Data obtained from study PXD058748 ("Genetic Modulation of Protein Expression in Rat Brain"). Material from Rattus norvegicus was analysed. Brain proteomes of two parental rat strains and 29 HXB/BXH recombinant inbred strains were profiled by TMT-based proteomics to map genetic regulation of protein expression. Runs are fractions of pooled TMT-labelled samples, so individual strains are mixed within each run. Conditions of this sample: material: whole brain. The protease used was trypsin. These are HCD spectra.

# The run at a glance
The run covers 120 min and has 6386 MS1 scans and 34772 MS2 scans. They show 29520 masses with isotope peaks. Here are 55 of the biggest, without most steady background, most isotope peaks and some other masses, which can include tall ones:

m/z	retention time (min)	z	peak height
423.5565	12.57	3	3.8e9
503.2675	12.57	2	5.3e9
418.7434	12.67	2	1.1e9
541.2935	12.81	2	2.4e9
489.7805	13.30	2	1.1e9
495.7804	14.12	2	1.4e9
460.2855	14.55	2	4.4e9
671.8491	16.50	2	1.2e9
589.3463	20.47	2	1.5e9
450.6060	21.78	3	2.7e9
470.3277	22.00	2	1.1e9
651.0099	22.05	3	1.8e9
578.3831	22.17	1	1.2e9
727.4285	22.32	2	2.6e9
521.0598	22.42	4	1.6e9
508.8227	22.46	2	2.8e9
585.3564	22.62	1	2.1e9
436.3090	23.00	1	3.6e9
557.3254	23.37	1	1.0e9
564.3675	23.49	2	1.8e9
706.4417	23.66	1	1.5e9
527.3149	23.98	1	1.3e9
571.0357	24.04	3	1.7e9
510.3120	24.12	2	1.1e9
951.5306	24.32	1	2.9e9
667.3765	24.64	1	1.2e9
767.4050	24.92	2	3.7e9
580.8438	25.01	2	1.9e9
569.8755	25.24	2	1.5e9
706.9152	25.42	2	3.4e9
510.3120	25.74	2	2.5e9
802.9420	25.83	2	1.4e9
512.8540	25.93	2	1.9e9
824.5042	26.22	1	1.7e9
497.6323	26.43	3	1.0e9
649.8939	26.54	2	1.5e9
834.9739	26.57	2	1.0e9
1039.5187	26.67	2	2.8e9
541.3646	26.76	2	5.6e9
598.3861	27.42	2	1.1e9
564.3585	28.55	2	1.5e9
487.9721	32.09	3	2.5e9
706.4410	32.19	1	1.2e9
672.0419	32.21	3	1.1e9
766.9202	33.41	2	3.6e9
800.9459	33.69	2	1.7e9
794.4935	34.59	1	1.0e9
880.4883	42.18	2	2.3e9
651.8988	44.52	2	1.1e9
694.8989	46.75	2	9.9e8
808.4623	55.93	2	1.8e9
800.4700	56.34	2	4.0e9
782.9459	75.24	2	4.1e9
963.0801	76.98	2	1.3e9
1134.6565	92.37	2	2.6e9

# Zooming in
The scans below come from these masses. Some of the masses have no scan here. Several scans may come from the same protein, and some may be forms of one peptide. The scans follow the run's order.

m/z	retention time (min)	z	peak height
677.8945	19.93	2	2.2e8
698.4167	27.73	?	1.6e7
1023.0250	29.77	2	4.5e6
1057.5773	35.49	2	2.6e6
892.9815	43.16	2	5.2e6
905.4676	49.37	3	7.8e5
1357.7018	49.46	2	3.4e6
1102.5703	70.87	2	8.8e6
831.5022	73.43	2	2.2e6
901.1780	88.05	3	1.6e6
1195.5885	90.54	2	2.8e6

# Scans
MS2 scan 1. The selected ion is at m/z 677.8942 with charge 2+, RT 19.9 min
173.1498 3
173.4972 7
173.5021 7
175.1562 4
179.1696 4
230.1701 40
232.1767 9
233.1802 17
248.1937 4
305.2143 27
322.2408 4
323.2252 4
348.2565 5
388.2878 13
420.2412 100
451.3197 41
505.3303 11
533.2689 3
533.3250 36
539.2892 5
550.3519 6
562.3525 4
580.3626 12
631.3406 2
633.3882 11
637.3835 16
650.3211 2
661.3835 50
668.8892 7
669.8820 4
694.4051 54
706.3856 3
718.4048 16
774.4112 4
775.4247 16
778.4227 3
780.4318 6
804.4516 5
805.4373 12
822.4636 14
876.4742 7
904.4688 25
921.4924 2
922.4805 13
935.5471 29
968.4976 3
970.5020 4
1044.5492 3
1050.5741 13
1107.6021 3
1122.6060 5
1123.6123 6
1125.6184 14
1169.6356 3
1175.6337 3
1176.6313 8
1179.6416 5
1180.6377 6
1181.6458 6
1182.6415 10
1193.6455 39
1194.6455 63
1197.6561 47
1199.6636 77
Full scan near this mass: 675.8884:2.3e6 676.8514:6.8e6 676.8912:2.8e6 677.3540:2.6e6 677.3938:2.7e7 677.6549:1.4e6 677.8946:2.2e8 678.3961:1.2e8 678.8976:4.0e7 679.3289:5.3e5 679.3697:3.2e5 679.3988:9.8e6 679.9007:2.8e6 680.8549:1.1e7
Potential peptides: {"[+304.2071]-DLQGGEK[+304.2071]": "near certain, 99%"}
Source protein: Synaptotagmin-2 (Syt2, P29101)
Ion assignments:
| m/z | ion |
|---|---|
| 305.21 | tag ion |
| 420.24 | b1 |
| 451.32 | y1 |
| 505.33 | a2 |
| 533.33 | b2 |
| 562.35 | y2-18 |
| 580.36 | y2 |
| 633.39 | a3 |
| 637.38 | y3 |
| 661.38 | b3 |
| 668.89 | prec-18^2 |
| 694.41 | y4 |
| 718.40 | b4 |
| 775.42 | b5 |
| 804.45 | y5-18 |
| 805.44 | y5-17 |
| 822.46 | y5 |
| 876.47 | a6 |
| 904.47 | b6 |
| 935.55 | y6 |

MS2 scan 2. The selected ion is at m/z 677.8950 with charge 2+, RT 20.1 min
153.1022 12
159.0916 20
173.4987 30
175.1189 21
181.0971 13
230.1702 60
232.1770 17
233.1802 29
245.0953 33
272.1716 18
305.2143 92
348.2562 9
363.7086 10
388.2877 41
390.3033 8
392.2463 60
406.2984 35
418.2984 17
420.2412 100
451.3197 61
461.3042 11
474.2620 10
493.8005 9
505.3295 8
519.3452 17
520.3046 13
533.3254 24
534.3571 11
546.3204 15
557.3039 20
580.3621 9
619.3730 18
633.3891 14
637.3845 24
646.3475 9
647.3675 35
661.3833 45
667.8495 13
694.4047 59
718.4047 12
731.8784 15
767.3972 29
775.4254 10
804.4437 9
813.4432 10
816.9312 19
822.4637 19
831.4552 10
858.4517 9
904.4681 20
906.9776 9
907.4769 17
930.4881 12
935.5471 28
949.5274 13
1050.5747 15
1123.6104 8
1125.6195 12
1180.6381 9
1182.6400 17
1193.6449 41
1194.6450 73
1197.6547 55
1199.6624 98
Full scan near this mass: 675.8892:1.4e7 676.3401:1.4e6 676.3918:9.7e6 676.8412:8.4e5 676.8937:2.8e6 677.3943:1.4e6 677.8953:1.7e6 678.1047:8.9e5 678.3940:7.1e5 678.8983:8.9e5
The same precursor as scan 1 and at about the same time. The peaks in common include scan 1's b5, b6, y1, y2, y3, y4, y5 and y6.
Potential peptides: {"[+304.2071]-DLQGGEK[+304.2071]": "near certain, 99%"}
Source protein: Synaptotagmin-2 (Syt2, P29101)
Ion assignments:
| m/z | ion |
|---|---|
| 305.21 | tag ion |
| 392.25 | a1 |
| 420.24 | b1 |
| 451.32 | y1 |
| 505.33 | a2 |
| 533.33 | b2 |
| 580.36 | y2 |
| 619.37 | y3-18 |
| 633.39 | a3 |
| 637.38 | y3 |
| 661.38 | b3 |
| 694.40 | y4 |
| 718.40 | b4 |
| 775.43 | b5 |
| 822.46 | y5 |
| 904.47 | b6 |
| 935.55 | y6 |

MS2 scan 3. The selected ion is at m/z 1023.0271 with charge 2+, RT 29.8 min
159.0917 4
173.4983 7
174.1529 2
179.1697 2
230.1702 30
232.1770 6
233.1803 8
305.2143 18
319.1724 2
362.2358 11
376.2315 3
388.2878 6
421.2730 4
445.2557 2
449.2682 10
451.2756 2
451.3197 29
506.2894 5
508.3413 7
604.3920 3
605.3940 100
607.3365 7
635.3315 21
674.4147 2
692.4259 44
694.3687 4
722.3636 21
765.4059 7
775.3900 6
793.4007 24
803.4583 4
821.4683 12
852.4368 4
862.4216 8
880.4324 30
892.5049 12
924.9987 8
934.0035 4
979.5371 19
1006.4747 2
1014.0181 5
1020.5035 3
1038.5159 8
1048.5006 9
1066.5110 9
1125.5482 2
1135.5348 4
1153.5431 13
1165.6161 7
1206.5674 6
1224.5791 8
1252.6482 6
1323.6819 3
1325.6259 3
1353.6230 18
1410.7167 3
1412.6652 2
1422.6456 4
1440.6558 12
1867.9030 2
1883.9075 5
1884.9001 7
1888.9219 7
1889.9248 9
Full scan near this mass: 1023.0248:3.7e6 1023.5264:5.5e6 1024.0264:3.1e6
Potential peptides: {"[+304.2071]-GSGESASWSAESPGK[+304.2071]": "near certain, 99%"}
Source protein: GRB2-associated-binding protein 2 (Gab2, Q9EQH1)
Ion assignments:
| m/z | ion |
|---|---|
| 159.09 | imm(W) |
| 305.21 | tag ion |
| 362.24 | b1 |
| 421.27 | a2 |
| 449.27 | b2 |
| 451.32 | y1 |
| 506.29 | b3 |
| 508.34 | y2 |
| 605.39 | y3 |
| 607.34 | a4 |
| 635.33 | b4 |
| 674.41 | y4-18 |
| 692.43 | y4 |
| 694.37 | a5 |
| 722.36 | b5 |
| 765.41 | a6 |
| 775.39 | b6-18 |
| 793.40 | b6 |
| 803.46 | y5-18 |
| 821.47 | y5 |
| 852.44 | a7 |
| 862.42 | b7-18 |
| 880.43 | b7 |
| 892.50 | y6 |
| 979.54 | y7 |
| 1014.02 | prec-18^2 |
| 1038.52 | a8 |
| 1048.50 | b8-18 |
| 1066.51 | b8 |
| 1125.55 | a9 |
| 1135.53 | b9-18 |
| 1153.54 | b9 |
| 1165.62 | y8 |
| 1206.57 | b10-18 |
| 1224.58 | b10 |
| 1252.65 | y9 |
| 1323.68 | y10 |
| 1325.63 | a11 |
| 1353.62 | b11 |
| 1410.72 | y11 |
| 1412.67 | a12 |
| 1422.65 | b12-18 |
| 1440.66 | b12 |

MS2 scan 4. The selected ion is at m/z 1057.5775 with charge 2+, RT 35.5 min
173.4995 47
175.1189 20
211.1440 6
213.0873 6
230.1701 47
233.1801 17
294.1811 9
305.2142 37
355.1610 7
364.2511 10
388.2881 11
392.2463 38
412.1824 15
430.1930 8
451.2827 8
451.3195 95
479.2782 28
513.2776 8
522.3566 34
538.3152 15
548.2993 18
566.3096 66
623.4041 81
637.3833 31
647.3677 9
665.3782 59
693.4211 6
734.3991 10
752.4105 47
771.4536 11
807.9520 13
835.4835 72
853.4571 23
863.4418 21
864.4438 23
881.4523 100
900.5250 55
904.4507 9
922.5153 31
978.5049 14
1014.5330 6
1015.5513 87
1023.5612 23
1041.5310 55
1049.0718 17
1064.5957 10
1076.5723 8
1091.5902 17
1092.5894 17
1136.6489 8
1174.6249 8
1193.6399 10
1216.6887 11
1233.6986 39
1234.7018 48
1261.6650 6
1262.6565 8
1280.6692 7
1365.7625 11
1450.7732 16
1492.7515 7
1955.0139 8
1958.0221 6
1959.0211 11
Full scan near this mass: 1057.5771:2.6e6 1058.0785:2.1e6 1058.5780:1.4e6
Potential peptides: {"[+304.2071]-SSSVSEPLTSPDTAK[+304.2071]": "near certain, 99%"}
Source protein: peptidylprolyl isomerase (Fkbp15, A0A8I5ZXY2)
Ion assignments:
| m/z | ion |
|---|---|
| 211.14 | int. PL |
| 213.09 | int. PD |
| 305.21 | tag ion |
| 364.25 | a1 |
| 392.25 | b1 |
| 451.28 | a2 |
| 451.32 | y1 |
| 479.28 | b2 |
| 522.36 | y2 |
| 538.32 | a3 |
| 548.30 | b3-18 |
| 566.31 | b3 |
| 623.40 | y3 |
| 637.38 | a4 |
| 647.37 | b4-18 |
| 665.38 | b4 |
| 734.40 | b5-18 |
| 752.41 | b5 |
| 835.48 | y5 |
| 853.46 | a6 |
| 863.44 | b6-18 |
| 864.44 | b6-18+i |
| 881.45 | b6 |
| 922.52 | y6 |
| 978.50 | b7 |
| 1023.56 | y7 |
| 1049.07 | prec-17^2 |
| 1091.59 | b8 |
| 1092.59 | b8+i |
| 1136.65 | y8 |
| 1174.62 | b9-18 |
| 1233.70 | y9 |
| 1234.70 | y9+i |
| 1261.67 | b10-18 |

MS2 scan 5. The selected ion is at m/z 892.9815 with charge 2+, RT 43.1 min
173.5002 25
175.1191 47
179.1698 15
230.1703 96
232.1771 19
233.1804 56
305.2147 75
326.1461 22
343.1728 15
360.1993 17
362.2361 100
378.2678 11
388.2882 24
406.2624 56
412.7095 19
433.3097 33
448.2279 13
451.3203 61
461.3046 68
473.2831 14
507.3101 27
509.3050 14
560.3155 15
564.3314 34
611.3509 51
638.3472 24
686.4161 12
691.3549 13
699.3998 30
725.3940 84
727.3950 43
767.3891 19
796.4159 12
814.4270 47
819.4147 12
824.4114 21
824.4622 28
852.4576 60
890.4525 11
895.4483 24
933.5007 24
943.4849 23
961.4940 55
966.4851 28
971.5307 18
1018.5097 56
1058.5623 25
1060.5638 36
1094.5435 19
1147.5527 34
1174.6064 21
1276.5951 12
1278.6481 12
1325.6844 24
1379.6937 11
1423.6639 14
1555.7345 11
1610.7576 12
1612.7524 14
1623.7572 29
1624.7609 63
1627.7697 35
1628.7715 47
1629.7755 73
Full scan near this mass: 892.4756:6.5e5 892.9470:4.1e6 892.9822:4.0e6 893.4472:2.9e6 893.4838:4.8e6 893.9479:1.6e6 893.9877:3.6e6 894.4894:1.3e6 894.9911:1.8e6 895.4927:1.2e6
Potential peptides: {"[+304.2071]-TTGYSFVNC[+57.0215]K[+304.2071]": "near certain, 99%"}
Source protein: Elongation factor Ts, mitochondrial (Tsfm, Q9QYU2)
Ion assignments:
| m/z | ion |
|---|---|
| 305.21 | tag ion |
| 378.27 | a1 |
| 406.26 | b1 |
| 433.31 | y1-18 |
| 451.32 | y1 |
| 507.31 | b2 |
| 564.33 | b3 |
| 611.35 | y2 |
| 699.40 | a4 |
| 725.39 | y3 |
| 727.40 | b4 |
| 796.42 | b5-18 |
| 814.43 | b5 |
| 824.46 | y4 |
| 933.50 | a6 |
| 943.48 | b6-18 |
| 961.49 | b6 |
| 971.53 | y5 |
| 1058.56 | y6 |
| 1060.56 | b7 |
| 1174.61 | b8 |
| 1278.65 | y8 |
| 1379.69 | y9 |
Likely co-fragmented peptide: [+304.2071]-GFEEGAAQMSLGQR/2 at m/z 892.95, with y1 175.12, y3 360.20, y4 473.28, b2 509.31, y5 560.32, b3 638.35, y6 691.35, b4 767.39, y7 819.41, b5 824.41, y8 890.45, b6 895.45, b7 966.49, y10 1018.51, b8 1094.54, y11 1147.55, y12 1276.60, y13 1423.66

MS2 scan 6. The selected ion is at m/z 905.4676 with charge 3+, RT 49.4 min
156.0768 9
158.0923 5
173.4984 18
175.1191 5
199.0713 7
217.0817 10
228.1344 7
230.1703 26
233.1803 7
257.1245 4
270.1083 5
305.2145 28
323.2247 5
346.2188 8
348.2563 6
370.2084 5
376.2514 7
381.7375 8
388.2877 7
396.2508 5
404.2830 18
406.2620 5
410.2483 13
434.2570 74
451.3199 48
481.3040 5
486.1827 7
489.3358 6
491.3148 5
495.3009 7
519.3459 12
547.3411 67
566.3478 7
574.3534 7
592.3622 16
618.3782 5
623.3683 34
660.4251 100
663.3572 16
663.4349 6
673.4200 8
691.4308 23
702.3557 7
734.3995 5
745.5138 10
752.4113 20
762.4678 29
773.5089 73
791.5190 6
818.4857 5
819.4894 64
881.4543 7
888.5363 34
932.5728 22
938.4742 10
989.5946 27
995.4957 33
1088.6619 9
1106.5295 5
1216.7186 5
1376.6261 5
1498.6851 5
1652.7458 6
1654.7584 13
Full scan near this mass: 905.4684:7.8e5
Potential peptides: {"[+304.2071]-VSTVAGIGVQGTDTEGGEEGDK[+304.2071]": "near certain, 99%"}
Source protein: NHL repeat containing 2 (Nhlrc2, A0ABK0M4I3)
Ion assignments:
| m/z | ion |
|---|---|
| 228.13 | int. VAG |
| 305.21 | tag ion |
| 404.28 | b1 |
| 451.32 | y1 |
| 491.31 | b2 |
| 566.35 | y2 |
| 574.35 | b3-18 |
| 592.36 | b3 |
| 623.37 | y3 |
| 663.43 | a4 |
| 673.42 | b4-18 |
| 691.43 | b4 |
| 734.40 | y4-18 |
| 752.41 | y4 |
| 762.47 | b5 |
| 819.49 | b6 |
| 881.45 | y5 |
| 932.57 | b7 |
| 938.47 | y6 |
| 989.59 | b8 |
| 995.50 | y7 |
| 1088.66 | b9 |
| 1106.53 | y8-18 |
| 1216.72 | b10 |
| 1498.69 | y12 |

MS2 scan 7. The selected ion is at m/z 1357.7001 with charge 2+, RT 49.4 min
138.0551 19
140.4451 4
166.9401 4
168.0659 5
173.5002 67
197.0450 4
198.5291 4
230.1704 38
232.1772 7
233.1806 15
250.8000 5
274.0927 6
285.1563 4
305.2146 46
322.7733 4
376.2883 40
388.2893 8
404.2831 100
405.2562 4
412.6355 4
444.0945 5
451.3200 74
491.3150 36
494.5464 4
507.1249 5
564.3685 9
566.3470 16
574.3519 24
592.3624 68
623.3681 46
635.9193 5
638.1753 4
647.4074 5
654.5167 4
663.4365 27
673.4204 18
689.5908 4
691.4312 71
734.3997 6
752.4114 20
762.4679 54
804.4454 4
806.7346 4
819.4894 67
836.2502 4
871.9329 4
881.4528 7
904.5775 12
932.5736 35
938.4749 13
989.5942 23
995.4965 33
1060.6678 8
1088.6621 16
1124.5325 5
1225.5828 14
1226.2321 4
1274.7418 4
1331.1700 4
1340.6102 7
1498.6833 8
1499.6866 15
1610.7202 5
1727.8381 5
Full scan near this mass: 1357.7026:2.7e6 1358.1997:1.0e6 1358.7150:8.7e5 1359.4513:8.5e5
The same neutral mass as scan 6, at another charge and at about the same time. Recurring here: that scan's y1, y2, y3, y4, y5, y6, y7 and y12.
Potential peptides: {"[+304.2071]-VSTVAGIGVQGTDTEGGEEGDK[+304.2071]": "near certain, 99%"}
Source protein: NHL repeat containing 2 (Nhlrc2, A0ABK0M4I3)
Ion assignments:
| m/z | ion |
|---|---|
| 285.16 | int. GVQ |
| 305.21 | tag ion |
| 376.29 | a1 |
| 404.28 | b1 |
| 451.32 | y1 |
| 491.32 | b2 |
| 564.37 | a3 |
| 566.35 | y2 |
| 574.35 | b3-18 |
| 592.36 | b3 |
| 623.37 | y3 |
| 663.44 | a4 |
| 673.42 | b4-18 |
| 691.43 | b4 |
| 734.40 | y4-18 |
| 752.41 | y4 |
| 762.47 | b5 |
| 819.49 | b6 |
| 881.45 | y5 |
| 904.58 | a7 |
| 932.57 | b7 |
| 938.47 | y6 |
| 989.59 | b8 |
| 995.50 | y7 |
| 1060.67 | a9 |
| 1088.66 | b9 |
| 1124.53 | y8 |
| 1225.58 | y9 |
| 1340.61 | y10 |
| 1498.68 | y12 |

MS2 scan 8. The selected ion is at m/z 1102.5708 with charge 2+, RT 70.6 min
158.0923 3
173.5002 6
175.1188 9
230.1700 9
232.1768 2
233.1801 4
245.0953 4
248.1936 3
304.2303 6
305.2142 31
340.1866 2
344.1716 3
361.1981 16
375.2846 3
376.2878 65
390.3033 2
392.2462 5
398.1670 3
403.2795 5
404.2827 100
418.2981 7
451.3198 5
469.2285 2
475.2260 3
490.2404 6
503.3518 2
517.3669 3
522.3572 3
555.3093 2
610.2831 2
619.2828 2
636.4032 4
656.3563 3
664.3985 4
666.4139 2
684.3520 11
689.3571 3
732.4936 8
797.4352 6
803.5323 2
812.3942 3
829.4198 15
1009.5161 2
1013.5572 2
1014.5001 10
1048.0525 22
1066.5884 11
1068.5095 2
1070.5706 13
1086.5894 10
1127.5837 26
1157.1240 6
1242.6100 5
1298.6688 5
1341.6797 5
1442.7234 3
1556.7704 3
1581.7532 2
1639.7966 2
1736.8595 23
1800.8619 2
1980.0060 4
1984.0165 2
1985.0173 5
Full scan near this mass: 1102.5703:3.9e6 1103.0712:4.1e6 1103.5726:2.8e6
Potential peptides: {"[+304.2071]-VPM[+15.9949]NTVDLGQPIEEWR": "near certain, 99%"}
Source protein: Synaptotagmin-2 (Syt2, P29101)
Ion assignments:
| m/z | ion |
|---|---|
| 158.09 | y1-17 |
| 175.12 | y1 |
| 245.10 | int. PM[+15.9949] |
| 305.21 | tag ion |
| 340.19 | int. PIE |
| 344.17 | y2-17 |
| 361.20 | y2 |
| 376.29 | a1 |
| 404.28 | b1 |
| 469.23 | int. PIEE |
| 490.24 | y3 |
| 619.28 | y4 |
| 812.39 | y6-17 |
| 829.42 | y6 |
| 1013.56 | b7-64 |
| 1014.50 | y8 |
| 1070.57 | prec-64^2 |
| 1127.58 | y9 |
| 1242.61 | y10 |
| 1341.68 | y11 |
| 1442.72 | y12 |
| 1556.77 | y13 |
| 1639.80 | y14-64 |
| 1736.86 | y15-64 |
| 1800.86 | y15 |

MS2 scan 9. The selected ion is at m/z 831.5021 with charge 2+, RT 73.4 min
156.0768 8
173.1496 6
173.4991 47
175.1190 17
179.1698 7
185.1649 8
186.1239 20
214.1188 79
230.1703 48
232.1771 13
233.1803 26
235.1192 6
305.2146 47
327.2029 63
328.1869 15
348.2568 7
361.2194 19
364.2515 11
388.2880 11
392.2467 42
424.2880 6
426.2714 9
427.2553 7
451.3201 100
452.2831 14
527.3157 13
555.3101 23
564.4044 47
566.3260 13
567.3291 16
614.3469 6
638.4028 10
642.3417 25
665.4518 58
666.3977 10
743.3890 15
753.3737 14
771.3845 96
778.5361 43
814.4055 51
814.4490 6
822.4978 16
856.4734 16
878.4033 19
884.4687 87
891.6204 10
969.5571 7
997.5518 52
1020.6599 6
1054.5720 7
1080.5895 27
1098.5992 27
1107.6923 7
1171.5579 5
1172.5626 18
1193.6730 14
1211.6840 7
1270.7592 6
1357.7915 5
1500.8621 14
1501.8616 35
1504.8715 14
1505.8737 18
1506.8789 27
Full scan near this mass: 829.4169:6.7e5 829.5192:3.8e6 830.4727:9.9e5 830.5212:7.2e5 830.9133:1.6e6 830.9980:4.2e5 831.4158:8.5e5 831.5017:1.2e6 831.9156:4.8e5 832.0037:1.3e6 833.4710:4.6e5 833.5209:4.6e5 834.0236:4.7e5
Potential peptides: {"[+304.2071]-SYSEILTLK[+304.2071]": "near certain, 99%"}
Source protein: Autotaxin (Enpp2, Q64610)
Ion assignments:
| m/z | ion |
|---|---|
| 305.21 | tag ion |
| 364.25 | a1 |
| 392.25 | b1 |
| 451.32 | y1 |
| 527.32 | a2 |
| 555.31 | b2 |
| 564.40 | y2 |
| 614.35 | a3 |
| 642.34 | b3 |
| 665.45 | y3 |
| 743.39 | a4 |
| 753.37 | b4-18 |
| 771.38 | b4 |
| 778.54 | y4 |
| 822.50 | prec-18^2 |
| 856.47 | a5 |
| 884.47 | b5 |
| 891.62 | y5 |
| 969.56 | a6 |
| 997.55 | b6 |
| 1020.66 | y6 |
| 1080.59 | b7-18 |
| 1098.60 | b7 |
| 1107.69 | y7 |
| 1193.67 | b8-18 |
| 1211.68 | b8 |
| 1270.76 | y8 |

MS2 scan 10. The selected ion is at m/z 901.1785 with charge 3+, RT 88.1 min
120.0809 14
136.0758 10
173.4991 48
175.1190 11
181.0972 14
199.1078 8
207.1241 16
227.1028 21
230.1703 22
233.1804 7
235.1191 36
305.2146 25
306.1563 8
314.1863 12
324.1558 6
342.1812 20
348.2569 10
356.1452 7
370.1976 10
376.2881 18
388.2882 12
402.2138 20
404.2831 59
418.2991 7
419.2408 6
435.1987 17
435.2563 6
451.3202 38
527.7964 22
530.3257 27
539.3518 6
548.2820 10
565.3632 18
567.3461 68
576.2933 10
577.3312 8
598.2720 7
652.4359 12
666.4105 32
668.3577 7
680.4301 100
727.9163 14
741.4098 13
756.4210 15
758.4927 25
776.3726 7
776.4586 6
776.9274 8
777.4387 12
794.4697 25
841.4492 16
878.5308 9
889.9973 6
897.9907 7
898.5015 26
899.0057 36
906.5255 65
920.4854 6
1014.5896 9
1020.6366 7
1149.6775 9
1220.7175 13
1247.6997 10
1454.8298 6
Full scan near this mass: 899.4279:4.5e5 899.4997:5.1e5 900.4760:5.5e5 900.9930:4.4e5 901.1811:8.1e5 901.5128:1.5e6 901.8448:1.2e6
Potential peptides: {"[+304.2071]-VYLPEPPFPHAELIQTNK[+304.2071]": "near certain, 99%"}
Source protein: Integrator complex subunit 9 (Ints9, A0A8I6A9P4)
Ion assignments:
| m/z | ion |
|---|---|
| 120.08 | imm(F) |
| 136.08 | imm(Y) |
| 199.11 | int. PE-28 |
| 207.12 | int. PH-28 |
| 227.10 | int. PE |
| 235.12 | int. PH |
| 305.21 | tag ion |
| 306.16 | int. PHA |
| 324.16 | int. PEP |
| 342.18 | int. PPF |
| 376.29 | a1 |
| 404.28 | b1 |
| 435.20 | int. PHAE |
| 451.32 | y1 |
| 539.35 | a2 |
| 548.28 | int. PHAEL |
| 565.36 | y2 |
| 567.35 | b2 |
| 576.29 | int. PPFPH |
| 652.44 | a3 |
| 666.41 | y3 |
| 680.43 | b3 |
| 727.92 | y10^2 |
| 741.41 | b10^2 |
| 776.46 | y4-18 |
| 776.93 | b11^2 |
| 777.44 | y4-17 |
| 794.47 | y4 |
| 841.45 | b12^2 |
| 878.53 | a5 |
| 890.00 | y13-17^2 |
| 897.99 | b13^2 |
| 898.50 | y13^2 |
| 899.01 | y13^2+i |
| 906.53 | b5 |
| 1020.64 | y6 |
| 1149.68 | y7 |
| 1220.72 | y8 |
| 1247.70 | b8 |
| 1454.83 | y10 |

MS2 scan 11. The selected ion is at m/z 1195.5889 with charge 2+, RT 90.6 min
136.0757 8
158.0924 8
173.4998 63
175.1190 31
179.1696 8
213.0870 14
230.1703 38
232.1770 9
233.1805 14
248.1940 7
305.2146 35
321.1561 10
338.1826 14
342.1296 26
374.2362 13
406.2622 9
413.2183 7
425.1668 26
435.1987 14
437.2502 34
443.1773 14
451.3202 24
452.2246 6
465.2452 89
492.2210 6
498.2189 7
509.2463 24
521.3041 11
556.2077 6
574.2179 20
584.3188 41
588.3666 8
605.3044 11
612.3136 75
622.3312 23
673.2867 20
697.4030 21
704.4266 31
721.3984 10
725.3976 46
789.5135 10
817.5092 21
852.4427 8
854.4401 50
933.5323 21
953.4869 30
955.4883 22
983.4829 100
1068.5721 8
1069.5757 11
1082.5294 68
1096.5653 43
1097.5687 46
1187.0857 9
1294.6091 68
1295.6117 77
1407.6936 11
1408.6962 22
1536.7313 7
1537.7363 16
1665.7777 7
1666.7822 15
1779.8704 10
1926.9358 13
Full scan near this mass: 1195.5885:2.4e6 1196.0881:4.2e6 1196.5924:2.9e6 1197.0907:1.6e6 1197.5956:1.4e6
Potential peptides: {"[+304.2071]-C[+57.0215]FIEEIPDETMVIGNYR": "near certain, 99%"}
Source protein: Transmembrane emp24 domain-containing protein 9 (Tmed9, Q5I0E7)
Ion assignments:
| m/z | ion |
|---|---|
| 136.08 | imm(Y) |
| 158.09 | y1-17 |
| 175.12 | y1 |
| 213.09 | int. PD |
| 305.21 | tag ion |
| 321.16 | y2-17 |
| 338.18 | y2 |
| 342.13 | int. PDE |
| 435.20 | y3-17 |
| 437.25 | a1 |
| 443.18 | int. PDET |
| 452.22 | y3 |
| 465.25 | b1 |
| 492.22 | y4-17 |
| 509.25 | y4 |
| 574.22 | int. PDETM |
| 584.32 | a2 |
| 605.30 | y5-17 |
| 612.31 | b2 |
| 622.33 | y5 |
| 673.29 | int. PDETMV |
| 697.40 | a3 |
| 721.40 | y6 |
| 725.40 | b3 |
| 852.44 | y7 |
| 854.44 | b4 |
| 953.49 | y8 |
| 955.49 | a5 |
| 983.48 | b5 |
| 1068.57 | a6 |
| 1082.53 | y9 |
| 1096.57 | b6 |
| 1097.57 | b6+i |
| 1187.09 | prec-17^2 |
| 1294.61 | y11 |
| 1295.61 | y11+i |
| 1407.69 | y12 |
| 1536.73 | y13 |
| 1665.78 | y14 |

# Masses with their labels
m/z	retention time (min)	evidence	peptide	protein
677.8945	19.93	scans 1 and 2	[+304.2071]-DLQGGEK[+304.2071]	Syt2
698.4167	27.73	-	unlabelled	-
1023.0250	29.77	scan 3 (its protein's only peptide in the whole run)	[+304.2071]-GSGESASWSAESPGK[+304.2071]	Gab2 (rests on one peptide)
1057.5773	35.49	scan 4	[+304.2071]-SSSVSEPLTSPDTAK[+304.2071]	Fkbp15
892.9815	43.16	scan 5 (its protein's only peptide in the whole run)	[+304.2071]-TTGYSFVNC[+57.0215]K[+304.2071]	Tsfm (rests on one peptide)
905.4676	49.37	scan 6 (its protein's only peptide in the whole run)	[+304.2071]-VSTVAGIGVQGTDTEGGEEGDK[+304.2071]	Nhlrc2 (rests on one peptide)
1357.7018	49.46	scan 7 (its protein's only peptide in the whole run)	[+304.2071]-VSTVAGIGVQGTDTEGGEEGDK[+304.2071]	Nhlrc2 (rests on one peptide)
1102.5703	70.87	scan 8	[+304.2071]-VPM[+15.9949]NTVDLGQPIEEWR	Syt2
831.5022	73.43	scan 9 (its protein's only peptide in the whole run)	[+304.2071]-SYSEILTLK[+304.2071]	Enpp2 (rests on one peptide)
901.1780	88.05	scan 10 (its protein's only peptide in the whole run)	[+304.2071]-VYLPEPPFPHAELIQTNK[+304.2071]	Ints9 (rests on one peptide)
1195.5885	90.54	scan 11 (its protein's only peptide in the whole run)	[+304.2071]-C[+57.0215]FIEEIPDETMVIGNYR	Tmed9 (rests on one peptide)

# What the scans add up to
- Scans 1, 2 and 8: 2 peptides of Synaptotagmin-2 (Syt2, P29101). These scans cover residues 246-268 of its 422 residues.